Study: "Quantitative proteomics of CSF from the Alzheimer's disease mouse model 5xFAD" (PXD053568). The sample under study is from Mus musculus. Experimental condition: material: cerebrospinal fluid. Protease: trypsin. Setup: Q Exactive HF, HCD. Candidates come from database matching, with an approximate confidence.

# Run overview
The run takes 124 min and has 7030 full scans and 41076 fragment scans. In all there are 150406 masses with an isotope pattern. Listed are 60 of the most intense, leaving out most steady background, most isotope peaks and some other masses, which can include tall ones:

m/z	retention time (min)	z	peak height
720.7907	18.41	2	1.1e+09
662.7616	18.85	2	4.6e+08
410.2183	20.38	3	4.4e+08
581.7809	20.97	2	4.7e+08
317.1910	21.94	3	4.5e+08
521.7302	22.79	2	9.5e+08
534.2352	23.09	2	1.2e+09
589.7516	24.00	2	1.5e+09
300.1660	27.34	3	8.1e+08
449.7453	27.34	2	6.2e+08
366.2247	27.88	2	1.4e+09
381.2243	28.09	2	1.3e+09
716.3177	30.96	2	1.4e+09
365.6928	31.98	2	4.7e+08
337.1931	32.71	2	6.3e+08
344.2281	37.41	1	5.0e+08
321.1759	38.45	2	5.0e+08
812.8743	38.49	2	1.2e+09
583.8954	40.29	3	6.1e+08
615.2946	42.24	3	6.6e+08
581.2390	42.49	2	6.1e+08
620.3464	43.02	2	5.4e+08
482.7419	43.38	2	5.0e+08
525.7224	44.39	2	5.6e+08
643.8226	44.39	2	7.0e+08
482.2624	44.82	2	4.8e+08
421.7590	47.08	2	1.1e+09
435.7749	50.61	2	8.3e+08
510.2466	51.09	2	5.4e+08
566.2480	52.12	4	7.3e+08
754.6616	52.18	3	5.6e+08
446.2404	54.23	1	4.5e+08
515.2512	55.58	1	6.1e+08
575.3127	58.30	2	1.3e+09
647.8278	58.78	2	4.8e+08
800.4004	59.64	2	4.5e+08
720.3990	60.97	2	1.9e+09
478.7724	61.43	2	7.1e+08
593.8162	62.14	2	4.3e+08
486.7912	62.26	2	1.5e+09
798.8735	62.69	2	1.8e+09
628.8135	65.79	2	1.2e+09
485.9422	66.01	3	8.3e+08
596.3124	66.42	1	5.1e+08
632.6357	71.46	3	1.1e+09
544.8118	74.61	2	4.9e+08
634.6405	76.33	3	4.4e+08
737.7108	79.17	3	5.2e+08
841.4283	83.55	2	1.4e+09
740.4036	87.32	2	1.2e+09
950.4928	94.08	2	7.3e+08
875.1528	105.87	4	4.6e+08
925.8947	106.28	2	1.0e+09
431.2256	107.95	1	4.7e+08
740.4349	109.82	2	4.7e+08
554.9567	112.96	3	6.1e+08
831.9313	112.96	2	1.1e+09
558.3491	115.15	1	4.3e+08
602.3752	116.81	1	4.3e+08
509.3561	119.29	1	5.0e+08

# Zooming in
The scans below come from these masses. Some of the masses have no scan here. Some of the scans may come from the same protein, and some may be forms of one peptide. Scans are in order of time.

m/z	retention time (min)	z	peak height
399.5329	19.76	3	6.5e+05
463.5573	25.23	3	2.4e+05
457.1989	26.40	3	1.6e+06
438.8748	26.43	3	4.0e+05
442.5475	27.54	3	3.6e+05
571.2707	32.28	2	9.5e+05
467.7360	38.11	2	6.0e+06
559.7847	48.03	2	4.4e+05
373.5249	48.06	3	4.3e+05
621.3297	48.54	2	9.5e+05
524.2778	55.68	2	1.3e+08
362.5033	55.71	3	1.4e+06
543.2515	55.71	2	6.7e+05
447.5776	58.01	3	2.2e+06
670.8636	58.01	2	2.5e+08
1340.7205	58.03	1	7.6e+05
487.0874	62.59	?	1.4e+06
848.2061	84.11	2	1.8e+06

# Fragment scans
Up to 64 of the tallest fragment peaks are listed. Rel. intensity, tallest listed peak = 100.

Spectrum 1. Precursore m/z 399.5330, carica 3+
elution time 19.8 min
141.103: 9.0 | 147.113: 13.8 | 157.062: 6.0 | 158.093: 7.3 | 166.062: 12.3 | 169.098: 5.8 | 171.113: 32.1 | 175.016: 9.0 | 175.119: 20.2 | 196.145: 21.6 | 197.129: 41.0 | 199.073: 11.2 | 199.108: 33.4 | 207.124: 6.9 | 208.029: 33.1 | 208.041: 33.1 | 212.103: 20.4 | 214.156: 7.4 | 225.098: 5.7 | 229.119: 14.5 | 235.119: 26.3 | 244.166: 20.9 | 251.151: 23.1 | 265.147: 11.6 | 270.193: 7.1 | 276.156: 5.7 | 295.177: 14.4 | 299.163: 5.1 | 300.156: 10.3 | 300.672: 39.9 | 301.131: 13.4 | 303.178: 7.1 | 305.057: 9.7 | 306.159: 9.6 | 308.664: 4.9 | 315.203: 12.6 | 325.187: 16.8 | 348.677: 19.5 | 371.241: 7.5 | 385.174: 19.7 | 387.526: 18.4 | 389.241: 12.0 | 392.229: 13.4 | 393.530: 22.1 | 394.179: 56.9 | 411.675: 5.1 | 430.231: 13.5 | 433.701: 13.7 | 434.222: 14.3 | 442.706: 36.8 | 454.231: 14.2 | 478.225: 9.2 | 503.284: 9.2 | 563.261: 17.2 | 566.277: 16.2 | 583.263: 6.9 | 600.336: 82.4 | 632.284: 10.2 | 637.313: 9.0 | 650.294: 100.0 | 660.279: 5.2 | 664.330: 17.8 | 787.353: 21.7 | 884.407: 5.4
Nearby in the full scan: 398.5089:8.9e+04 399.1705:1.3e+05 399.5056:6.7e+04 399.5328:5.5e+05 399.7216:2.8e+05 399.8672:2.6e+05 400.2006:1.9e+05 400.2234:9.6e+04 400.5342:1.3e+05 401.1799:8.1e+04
Putative IDs: {"QLAPHSEQMR": "secure"}
What each peak is: 650.294 = y5, 394.179 = y6^2, 442.706 = y7^2, 393.530 = precursor-18^3, 787.353 = y6, 175.119 = y1, 385.174 = y6-18^2, 563.261 = y4, 295.177 = b3-18, 434.222 = y3, 433.701 = y7-18^2, 392.229 = b4-18, 265.147 = b5-18^2, 632.284 = y5-18, 306.159 = y2, 478.225 = y8^2, 214.156 = a2, 158.093 = y1-17, 884.407 = y7, 308.664 = b6-18^2

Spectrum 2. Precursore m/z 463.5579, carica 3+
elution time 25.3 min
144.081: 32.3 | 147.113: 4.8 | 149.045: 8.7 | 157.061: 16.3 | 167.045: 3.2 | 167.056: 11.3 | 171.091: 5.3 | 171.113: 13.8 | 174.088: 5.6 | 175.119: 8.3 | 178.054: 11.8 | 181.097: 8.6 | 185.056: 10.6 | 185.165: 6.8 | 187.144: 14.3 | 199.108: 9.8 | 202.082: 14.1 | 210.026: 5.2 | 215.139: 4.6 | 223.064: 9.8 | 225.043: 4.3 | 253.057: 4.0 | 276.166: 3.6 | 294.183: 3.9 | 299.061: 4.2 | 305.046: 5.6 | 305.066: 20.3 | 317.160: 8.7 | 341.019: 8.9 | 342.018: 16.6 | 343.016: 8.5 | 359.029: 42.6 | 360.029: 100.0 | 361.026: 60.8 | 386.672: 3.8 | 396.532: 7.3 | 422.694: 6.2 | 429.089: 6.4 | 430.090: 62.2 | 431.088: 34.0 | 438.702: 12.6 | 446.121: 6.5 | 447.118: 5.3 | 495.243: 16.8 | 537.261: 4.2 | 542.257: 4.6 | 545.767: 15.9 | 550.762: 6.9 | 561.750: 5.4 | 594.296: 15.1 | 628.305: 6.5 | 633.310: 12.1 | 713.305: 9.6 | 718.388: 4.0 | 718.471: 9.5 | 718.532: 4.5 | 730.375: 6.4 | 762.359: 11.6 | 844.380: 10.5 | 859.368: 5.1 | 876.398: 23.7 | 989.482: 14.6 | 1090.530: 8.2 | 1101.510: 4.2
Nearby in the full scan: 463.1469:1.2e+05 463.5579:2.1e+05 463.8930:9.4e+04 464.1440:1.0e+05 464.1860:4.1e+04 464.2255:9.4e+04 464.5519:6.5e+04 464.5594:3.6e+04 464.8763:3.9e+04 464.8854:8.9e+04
Putative IDs: {"SNPTLNEYH(+57.02)TR": "favoured"}
What each peak is: 876.398 = y6, 495.243 = y7^2, 545.767 = y8^2, 594.296 = y9^2, 989.482 = y7, 202.082 = b2, 438.702 = y6^2, 633.310 = y4, 762.359 = y5, 185.056 = b2-17, 317.160 = y4^2, 175.119 = y1, 1090.530 = y8, 396.532 = y9^3, 174.088 = a2, 859.368 = y6-17, 537.261 = y8-17^2, 276.166 = y2

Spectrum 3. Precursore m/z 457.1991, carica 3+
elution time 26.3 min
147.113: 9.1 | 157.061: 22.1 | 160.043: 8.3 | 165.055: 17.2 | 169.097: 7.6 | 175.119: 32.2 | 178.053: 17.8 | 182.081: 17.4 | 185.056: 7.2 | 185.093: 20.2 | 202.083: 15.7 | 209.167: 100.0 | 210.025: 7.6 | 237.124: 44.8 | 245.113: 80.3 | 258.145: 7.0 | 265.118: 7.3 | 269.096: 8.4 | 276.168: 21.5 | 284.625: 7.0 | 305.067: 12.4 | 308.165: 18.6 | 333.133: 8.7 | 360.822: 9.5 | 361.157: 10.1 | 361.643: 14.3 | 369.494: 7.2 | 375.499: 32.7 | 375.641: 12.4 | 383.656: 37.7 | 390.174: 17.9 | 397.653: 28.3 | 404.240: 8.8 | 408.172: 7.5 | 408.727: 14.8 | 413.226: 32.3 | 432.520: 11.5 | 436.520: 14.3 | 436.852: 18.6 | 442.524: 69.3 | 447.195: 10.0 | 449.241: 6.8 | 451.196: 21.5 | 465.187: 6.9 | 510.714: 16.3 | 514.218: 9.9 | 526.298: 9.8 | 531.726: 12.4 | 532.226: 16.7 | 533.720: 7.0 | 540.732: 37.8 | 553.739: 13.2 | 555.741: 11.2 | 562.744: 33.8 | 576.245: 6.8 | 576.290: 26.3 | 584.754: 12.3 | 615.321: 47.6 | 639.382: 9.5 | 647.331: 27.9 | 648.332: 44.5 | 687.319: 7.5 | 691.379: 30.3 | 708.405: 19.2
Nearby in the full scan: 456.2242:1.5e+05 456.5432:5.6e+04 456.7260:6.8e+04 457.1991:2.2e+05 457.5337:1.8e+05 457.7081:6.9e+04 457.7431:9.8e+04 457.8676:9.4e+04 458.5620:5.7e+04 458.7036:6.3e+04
Putative IDs: {"SNPTLNEYHTR with a calcium ion in place of two protons (+37.947 Da); the site is not settled": "uncertain"}
What each peak is: 413.226 = y3, 175.119 = y1, 576.290 = y4, 451.196 = precursor-18^3, 276.168 = y2, 390.174 = y9^3, 202.083 = b2, 584.754 = y9^2, 185.056 = b2-17, 576.245 = y9-17^2

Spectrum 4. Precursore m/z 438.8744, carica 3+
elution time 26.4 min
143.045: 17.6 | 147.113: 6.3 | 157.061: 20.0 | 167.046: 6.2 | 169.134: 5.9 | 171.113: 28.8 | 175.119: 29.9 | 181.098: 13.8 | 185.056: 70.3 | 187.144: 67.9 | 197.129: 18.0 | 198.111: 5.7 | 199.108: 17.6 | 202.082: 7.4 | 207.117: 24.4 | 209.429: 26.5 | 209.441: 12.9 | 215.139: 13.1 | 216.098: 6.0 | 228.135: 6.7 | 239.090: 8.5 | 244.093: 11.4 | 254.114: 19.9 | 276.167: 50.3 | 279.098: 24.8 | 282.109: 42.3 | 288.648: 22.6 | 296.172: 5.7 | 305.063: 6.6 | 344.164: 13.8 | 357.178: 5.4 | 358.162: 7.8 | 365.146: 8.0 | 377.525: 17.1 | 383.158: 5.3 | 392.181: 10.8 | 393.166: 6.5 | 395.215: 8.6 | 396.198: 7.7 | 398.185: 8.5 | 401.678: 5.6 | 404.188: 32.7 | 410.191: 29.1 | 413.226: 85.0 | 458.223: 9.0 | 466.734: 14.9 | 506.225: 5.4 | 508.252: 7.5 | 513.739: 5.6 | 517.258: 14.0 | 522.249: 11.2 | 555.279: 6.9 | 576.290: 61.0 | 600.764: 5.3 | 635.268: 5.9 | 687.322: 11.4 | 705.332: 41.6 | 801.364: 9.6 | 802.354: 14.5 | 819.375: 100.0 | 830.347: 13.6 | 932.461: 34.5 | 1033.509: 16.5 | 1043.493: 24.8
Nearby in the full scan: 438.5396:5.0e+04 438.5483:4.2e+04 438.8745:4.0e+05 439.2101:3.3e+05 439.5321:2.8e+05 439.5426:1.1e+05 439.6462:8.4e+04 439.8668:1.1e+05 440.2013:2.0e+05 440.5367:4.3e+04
Putative IDs: {"SN(-17.03)PTLNEYHTR": "favoured"}
What each peak is: 819.375 = y6, 413.226 = y3, 185.056 = b2, 187.144 = int TL-28, 576.290 = y4, 276.167 = y2, 282.109 = b3, 705.332 = y5, 932.461 = y7, 175.119 = y1, 410.191 = y6^2, 171.113 = int PT-28, 207.117 = y3^2, 288.648 = y4^2, 157.061 = a2, 254.114 = a3, 197.129 = int TL-18, 199.108 = int PT, 377.525 = y9^3, 1033.509 = y8, 466.734 = y7^2, 802.354 = y6-17, 517.258 = y8^2, 344.164 = y5-18^2, 181.098 = int PT-18, 215.139 = int TL, 687.322 = y5-18, 244.093 = int NE, 801.364 = y6-18, 458.223 = y7-17^2, 395.215 = y3-18, 365.146 = b4-18, 396.198 = y3-17, 508.252 = y8-18^2, 555.279 = int PTLNE, 228.135 = int LN, 167.046 = b2-18, 216.098 = int NE-28, 198.111 = y3-18^2, 401.678 = y6-17^2, 357.178 = int LNE, 383.158 = b4

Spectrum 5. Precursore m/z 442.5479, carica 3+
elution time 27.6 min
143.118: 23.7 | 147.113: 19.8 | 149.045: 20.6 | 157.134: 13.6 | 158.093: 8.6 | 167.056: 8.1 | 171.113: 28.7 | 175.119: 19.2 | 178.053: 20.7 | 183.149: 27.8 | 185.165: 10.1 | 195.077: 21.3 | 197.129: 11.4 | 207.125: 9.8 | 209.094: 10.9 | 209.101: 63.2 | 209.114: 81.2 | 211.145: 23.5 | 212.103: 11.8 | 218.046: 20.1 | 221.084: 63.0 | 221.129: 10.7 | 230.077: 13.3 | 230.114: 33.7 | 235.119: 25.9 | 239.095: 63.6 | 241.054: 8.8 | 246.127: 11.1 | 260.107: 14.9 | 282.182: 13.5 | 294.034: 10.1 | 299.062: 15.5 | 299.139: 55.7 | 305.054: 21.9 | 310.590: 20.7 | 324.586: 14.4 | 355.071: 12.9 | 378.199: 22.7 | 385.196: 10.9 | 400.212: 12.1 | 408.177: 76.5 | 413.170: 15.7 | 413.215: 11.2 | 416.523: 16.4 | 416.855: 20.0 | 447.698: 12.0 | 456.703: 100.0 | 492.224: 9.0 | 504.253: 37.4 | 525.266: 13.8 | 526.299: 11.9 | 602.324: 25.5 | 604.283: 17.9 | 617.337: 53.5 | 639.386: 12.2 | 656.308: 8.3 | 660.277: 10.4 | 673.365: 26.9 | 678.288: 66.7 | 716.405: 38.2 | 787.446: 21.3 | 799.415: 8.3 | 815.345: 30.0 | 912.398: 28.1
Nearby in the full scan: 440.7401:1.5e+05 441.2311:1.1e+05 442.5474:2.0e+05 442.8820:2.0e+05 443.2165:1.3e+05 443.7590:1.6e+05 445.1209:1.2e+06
Putative IDs: {"TQLAPHS(+27.99)EQMR": "probable"}
What each peak is: 456.703 = y7^2, 408.177 = y6^2, 678.288 = y5, 209.101 = y3-17^2, 230.114 = b2, 815.345 = y6, 912.398 = y7, 175.119 = y1, 604.283 = y10-17^2, 282.182 = int LAP, 447.698 = y7-18^2, 212.103 = b2-18, 660.277 = y5-18, 492.224 = y8^2, 158.093 = y1-17

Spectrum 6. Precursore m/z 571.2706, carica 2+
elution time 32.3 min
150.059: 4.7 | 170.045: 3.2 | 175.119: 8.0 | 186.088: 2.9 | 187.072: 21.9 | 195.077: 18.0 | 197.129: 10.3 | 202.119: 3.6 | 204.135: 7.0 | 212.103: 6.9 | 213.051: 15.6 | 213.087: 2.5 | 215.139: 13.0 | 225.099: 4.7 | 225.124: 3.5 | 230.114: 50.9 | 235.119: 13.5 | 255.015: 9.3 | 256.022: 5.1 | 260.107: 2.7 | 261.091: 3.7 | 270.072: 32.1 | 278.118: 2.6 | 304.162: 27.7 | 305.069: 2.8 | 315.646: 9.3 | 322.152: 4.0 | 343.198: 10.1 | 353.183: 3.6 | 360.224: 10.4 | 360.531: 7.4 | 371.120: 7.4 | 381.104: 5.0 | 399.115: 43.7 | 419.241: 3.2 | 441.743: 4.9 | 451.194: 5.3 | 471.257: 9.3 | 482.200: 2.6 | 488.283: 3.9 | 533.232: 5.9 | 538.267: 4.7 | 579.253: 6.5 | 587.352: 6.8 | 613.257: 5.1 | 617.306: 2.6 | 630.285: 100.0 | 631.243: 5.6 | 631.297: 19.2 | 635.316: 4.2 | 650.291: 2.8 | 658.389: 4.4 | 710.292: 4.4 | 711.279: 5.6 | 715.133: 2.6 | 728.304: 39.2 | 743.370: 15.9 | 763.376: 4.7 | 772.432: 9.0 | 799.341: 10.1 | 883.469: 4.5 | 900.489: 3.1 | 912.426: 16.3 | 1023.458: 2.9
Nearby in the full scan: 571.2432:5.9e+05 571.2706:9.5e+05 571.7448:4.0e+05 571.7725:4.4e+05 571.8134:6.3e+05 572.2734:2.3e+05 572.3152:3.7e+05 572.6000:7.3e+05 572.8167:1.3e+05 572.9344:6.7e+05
Putative IDs: {"TQLAPHSEQM": "secure"}
What each peak is: 230.114 = b2, 728.304 = y6, 912.426 = y8, 799.341 = y7, 343.198 = b3, 212.103 = b2-18, 579.253 = int PHSEQ, 711.279 = y6-17, 451.194 = int PHSE, 150.059 = y1, 710.292 = y6-18, 322.152 = int PHS, 261.091 = y2-17, 202.119 = a2, 419.241 = int LAPH, 1023.458 = y9-17, 260.107 = y2-18, 278.118 = y2, 482.200 = int HSEQ, 213.087 = b2-17

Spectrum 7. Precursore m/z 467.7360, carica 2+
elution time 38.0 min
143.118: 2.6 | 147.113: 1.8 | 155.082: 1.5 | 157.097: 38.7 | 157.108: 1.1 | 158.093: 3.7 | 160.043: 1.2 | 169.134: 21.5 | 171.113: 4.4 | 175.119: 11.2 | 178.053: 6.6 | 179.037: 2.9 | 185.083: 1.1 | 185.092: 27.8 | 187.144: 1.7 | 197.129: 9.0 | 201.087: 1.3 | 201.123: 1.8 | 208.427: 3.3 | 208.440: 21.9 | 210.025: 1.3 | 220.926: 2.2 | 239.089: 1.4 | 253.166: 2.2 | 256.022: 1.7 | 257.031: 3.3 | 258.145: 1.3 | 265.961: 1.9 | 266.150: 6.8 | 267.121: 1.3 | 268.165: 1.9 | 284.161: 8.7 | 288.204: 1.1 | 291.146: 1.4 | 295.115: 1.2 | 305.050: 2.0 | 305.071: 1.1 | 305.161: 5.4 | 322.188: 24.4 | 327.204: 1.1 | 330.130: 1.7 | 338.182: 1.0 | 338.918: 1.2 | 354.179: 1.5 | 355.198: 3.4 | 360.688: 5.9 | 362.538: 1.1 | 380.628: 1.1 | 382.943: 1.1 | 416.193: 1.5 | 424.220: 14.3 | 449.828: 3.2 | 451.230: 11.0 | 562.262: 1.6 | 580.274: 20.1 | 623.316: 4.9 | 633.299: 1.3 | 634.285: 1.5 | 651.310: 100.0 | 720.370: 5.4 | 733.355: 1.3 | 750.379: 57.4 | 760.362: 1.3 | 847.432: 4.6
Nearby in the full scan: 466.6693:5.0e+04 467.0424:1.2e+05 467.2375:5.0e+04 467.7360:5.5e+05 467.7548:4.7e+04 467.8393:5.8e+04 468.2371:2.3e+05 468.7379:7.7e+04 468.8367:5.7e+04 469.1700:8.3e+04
Putative IDs: {"SPVAEEFR": "secure"}
What each peak is: 651.310 = y5, 750.379 = y6, 157.097 = a2, 185.092 = b2, 322.188 = y2, 169.134 = int PV-28, 580.274 = y4, 424.220 = y7^2, 175.119 = y1, 451.230 = y3, 197.129 = int PV, 284.161 = b3, 266.150 = b3-18, 305.161 = y2-17, 847.432 = y7, 171.113 = int VA, 158.093 = y1-17, 355.198 = b4, 143.118 = int VA-28, 268.165 = int PVA, 330.130 = int AEE, 562.262 = y4-18, 634.285 = y5-17, 201.087 = int AE, 633.299 = y5-18, 733.355 = y6-17, 157.108 = y1-18, 327.204 = a4

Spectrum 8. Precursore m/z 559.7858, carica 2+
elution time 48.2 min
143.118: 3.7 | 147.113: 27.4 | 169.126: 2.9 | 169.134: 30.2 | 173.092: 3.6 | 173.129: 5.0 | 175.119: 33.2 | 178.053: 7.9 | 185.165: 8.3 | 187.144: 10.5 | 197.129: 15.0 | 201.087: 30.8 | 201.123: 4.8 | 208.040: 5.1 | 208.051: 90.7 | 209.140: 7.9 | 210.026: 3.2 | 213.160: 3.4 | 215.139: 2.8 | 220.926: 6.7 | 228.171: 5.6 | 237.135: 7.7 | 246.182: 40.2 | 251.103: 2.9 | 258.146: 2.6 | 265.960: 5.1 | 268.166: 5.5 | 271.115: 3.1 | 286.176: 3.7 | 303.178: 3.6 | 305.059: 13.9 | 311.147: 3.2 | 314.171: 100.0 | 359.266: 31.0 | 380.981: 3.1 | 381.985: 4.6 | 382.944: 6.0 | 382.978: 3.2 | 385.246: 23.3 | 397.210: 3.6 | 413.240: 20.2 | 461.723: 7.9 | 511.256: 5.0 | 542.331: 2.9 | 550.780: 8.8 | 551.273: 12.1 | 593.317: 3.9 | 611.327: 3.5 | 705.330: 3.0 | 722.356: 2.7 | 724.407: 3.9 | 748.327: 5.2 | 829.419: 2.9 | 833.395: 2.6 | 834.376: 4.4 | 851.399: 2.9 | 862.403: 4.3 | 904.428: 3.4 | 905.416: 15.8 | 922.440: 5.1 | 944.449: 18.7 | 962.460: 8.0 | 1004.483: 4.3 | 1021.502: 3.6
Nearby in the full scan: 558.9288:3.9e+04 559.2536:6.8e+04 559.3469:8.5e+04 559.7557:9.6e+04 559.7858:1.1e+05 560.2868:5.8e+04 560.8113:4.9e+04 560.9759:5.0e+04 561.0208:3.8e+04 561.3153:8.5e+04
Putative IDs: {"PVAEEFRDR": "secure"}
What each peak is: 175.119 = y1, 169.134 = a2, 944.449 = b8, 905.416 = y7-17, 197.129 = b2, 551.273 = precursor-17^2, 550.780 = precursor-18^2, 461.723 = y7^2, 268.166 = b3, 922.440 = y7, 511.256 = y8^2, 834.376 = y6-17, 1004.483 = y8-17, 593.317 = y4, 1021.502 = y8, 397.210 = b4, 904.428 = y7-18, 705.330 = y5-17, 851.399 = y6, 829.419 = b7, 722.356 = y5, 833.395 = y6-18

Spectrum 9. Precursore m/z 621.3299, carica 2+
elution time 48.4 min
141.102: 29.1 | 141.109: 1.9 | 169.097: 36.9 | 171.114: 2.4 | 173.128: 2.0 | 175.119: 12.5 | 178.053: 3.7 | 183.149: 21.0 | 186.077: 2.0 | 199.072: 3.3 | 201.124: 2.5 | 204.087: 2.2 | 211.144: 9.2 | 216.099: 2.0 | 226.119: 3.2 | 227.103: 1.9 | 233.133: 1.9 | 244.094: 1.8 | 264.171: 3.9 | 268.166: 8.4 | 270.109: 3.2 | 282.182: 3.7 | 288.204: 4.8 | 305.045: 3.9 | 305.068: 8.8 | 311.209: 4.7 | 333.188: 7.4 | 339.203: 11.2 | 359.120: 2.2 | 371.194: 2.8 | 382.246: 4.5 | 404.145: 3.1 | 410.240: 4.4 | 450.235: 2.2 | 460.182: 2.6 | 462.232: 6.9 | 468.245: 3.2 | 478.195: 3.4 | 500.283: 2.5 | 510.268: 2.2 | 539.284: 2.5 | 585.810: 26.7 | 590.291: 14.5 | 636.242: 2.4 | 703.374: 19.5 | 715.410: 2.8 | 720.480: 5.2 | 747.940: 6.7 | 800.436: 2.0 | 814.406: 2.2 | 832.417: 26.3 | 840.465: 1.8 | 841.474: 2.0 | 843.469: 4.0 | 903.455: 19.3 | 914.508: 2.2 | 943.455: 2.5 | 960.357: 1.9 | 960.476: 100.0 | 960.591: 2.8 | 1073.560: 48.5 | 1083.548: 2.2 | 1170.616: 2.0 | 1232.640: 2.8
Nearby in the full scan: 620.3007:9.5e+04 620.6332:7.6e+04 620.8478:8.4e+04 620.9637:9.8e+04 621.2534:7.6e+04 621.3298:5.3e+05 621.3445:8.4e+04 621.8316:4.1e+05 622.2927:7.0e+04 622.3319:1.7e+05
Putative IDs: {"APLGAELQESAR": "secure"}
What each peak is: 960.476 = y9, 1073.560 = y10, 169.097 = b2, 141.102 = a2, 585.810 = y11^2, 832.417 = y7, 183.149 = int PL-28, 703.374 = y6, 903.455 = y8, 590.291 = y5, 175.119 = y1, 339.203 = b4, 211.144 = int PL, 268.166 = int PLG, 333.188 = y3, 462.232 = y4, 311.209 = a4, 382.246 = a5, 410.240 = b5, 264.171 = b3-18, 282.182 = b3, 468.245 = int PLGAE, 371.194 = int ELQ, 943.455 = y9-17, 539.284 = b6, 171.114 = int LG, 814.406 = y7-18, 1170.616 = y11

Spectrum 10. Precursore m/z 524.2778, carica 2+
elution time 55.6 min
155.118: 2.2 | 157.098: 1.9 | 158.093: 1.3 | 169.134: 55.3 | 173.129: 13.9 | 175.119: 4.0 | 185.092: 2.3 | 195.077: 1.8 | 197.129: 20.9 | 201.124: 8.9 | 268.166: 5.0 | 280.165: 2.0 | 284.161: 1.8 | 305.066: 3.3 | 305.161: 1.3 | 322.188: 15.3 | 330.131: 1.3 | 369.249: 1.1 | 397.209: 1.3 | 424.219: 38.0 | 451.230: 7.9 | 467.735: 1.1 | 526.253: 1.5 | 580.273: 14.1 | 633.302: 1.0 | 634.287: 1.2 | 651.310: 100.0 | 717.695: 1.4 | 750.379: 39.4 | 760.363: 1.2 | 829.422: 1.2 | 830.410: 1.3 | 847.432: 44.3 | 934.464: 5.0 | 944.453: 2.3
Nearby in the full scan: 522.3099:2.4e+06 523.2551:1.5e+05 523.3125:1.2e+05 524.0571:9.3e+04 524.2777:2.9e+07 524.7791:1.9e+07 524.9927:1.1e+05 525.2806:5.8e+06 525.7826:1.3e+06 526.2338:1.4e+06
Against scan 7, this peptide measures about 113.08 Da heavier. Shared peaks include scan 7's y1, y2, y3, y4, y5, y6, y7 and y7^2.
Putative IDs: {"LSPVAEEFR": "secure"}
What each peak is: 651.310 = y5, 169.134 = int PV-28, 847.432 = y7, 750.379 = y6, 424.219 = y7^2, 197.129 = int PV, 322.188 = y2, 580.273 = y4, 173.129 = a2, 201.124 = b2, 451.230 = y3, 934.464 = y8, 268.166 = int PVA, 175.119 = y1, 185.092 = int SP, 280.165 = b3-18, 157.098 = int SP-28, 284.161 = int SPV, 526.253 = int PVAEE, 305.161 = y2-17, 830.410 = y7-17, 397.209 = int PVAE, 158.093 = y1-17, 330.131 = int AEE, 634.287 = y5-17, 829.422 = y7-18, 467.735 = y8^2, 633.302 = y5-18

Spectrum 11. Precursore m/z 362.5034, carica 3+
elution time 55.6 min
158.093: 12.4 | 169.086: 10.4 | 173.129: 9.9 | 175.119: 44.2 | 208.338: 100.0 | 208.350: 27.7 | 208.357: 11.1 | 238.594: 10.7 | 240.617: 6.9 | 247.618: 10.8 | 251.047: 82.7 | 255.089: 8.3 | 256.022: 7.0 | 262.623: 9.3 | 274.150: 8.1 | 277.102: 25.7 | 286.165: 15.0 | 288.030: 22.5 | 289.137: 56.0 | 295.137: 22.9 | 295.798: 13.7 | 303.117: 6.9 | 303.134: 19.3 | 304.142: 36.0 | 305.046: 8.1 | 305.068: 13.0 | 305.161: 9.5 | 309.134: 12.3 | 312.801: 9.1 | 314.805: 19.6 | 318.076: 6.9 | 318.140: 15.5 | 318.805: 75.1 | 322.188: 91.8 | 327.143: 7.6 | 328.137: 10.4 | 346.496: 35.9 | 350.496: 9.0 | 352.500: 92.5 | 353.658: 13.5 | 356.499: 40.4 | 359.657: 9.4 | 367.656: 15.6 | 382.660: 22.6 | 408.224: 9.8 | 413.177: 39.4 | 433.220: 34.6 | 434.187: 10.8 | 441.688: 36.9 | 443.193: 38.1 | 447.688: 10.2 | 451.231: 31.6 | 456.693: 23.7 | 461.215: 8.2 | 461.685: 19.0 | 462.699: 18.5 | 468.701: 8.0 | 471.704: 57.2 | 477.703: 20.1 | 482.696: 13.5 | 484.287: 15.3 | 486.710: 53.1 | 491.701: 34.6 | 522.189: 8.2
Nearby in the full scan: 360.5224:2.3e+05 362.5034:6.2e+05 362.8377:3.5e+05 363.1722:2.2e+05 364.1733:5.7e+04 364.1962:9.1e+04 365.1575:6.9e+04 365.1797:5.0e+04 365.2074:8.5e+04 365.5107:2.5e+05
Compared with scan 10, the neutral mass is about 37.95 Da heavier. Recurring here: that scan's y1, y2 and y3. Shifted by that mass, divided by the ion's charge: scan 10's y7^2 to 443.193, y8^2 to 486.710.
Putative IDs: {"LSPVAEEFR with a calcium ion in place of two protons (+37.947 Da) (unlocalised)": "probable"}
What each peak is: 322.188 = y2, 486.710 = y8^2, 175.119 = y1, 356.499 = precursor-18^3, 443.193 = y7^2, 433.220 = y3-18, 451.231 = y3, 477.703 = y8-18^2, 295.798 = y7^3, 158.093 = y1-17, 434.187 = y7-18^2, 173.129 = a2, 305.161 = y2-17

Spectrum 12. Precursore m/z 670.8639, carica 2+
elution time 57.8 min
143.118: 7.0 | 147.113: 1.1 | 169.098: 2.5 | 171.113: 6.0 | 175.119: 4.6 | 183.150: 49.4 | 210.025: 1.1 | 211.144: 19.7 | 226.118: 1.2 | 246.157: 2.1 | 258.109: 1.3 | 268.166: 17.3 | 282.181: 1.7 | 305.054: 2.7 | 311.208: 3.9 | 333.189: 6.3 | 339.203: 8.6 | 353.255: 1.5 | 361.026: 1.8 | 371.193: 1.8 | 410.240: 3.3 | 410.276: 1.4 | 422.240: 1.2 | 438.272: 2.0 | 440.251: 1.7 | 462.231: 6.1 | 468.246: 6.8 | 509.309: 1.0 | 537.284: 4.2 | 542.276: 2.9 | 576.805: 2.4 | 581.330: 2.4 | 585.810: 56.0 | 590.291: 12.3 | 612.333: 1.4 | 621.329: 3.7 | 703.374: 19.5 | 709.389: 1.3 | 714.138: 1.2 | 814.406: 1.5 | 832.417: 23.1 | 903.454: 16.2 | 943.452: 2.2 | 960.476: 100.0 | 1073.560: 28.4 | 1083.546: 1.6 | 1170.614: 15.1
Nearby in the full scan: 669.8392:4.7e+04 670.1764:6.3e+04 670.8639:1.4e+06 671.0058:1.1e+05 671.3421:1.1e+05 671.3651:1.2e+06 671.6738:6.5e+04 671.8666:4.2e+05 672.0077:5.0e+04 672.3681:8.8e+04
Relative to scan 9, this peptide measures about 99.07 Da heavier. The peaks in common include scan 9's y5, y6, y7, y8, y9, y10, y11 and y11^2. Shifted by that mass: that scan's b2 to 268.166 (b3 here), b4 to 438.272 (b5 here), b5 to 509.309 (b6 here).
Putative IDs: {"VAPLGAELQESAR": "secure"}
What each peak is: 960.476 = y9, 585.810 = y11^2, 183.150 = int PL-28, 1073.560 = y10, 832.417 = y7, 211.144 = int PL, 703.374 = y6, 268.166 = b3, 903.454 = y8, 1170.614 = y11, 590.291 = y5, 339.203 = int APLG, 143.118 = a2, 468.246 = int PLGAE, 333.189 = y3, 462.231 = y4, 171.113 = b2, 175.119 = y1, 537.284 = y10^2, 621.329 = y12^2, 169.098 = int AP, 581.330 = int PLGAEL, 576.805 = y11-18^2, 943.452 = y9-17, 246.157 = y2, 438.272 = b5, 371.193 = int ELQ, 282.181 = int APL, 814.406 = y7-18, 410.276 = a5, 258.109 = int QE, 509.309 = b6

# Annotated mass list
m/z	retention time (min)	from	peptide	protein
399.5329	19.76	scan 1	QLAPHSEQMR	Apoa1
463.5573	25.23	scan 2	SNPTLNEYH(+57.02)TR (uncertain)	Apoa1, if the peptide is right
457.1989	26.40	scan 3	SNPTLNEYHTR and a calcium ion in place of two protons (+37.947 Da), position not fixed by the fragments (only a guess)	Apoa1, if the peptide is right
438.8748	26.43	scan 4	SN(-17.03)PTLNEYHTR (uncertain)	Apoa1, if the peptide is right
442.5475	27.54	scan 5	TQLAPHS(+27.99)EQMR	Apoa1
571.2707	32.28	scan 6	TQLAPHSEQM	Apoa1
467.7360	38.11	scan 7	SPVAEEFR	Apoa1
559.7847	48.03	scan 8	PVAEEFRDR	Apoa1
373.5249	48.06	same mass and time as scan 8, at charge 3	PVAEEFRDR	Apoa1
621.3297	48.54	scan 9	APLGAELQESAR	Apoa1
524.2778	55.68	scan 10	LSPVAEEFR	Apoa1
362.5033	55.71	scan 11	LSPVAEEFR plus a calcium ion in place of two protons (+37.947 Da), site not determined	Apoa1
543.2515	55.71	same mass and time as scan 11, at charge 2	LSPVAEEFR, carrying a calcium ion in place of two protons (+37.947 Da) at an undetermined site	Apoa1
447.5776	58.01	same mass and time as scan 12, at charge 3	VAPLGAELQESAR	Apoa1
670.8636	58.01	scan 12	VAPLGAELQESAR	Apoa1
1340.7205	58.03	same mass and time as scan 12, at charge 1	VAPLGAELQESAR	Apoa1
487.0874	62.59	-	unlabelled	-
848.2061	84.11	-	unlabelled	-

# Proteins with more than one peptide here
- Scans 1, 5, 6, 7, 8, 9, 10, 11 and 12: 8 peptides of Apolipoprotein A-I (Apoa1, Q00623). These scans cover residues 142-154, 164-174 and 184-194 of its 264 residues. Scans 2, 3 and 4 may belong here too.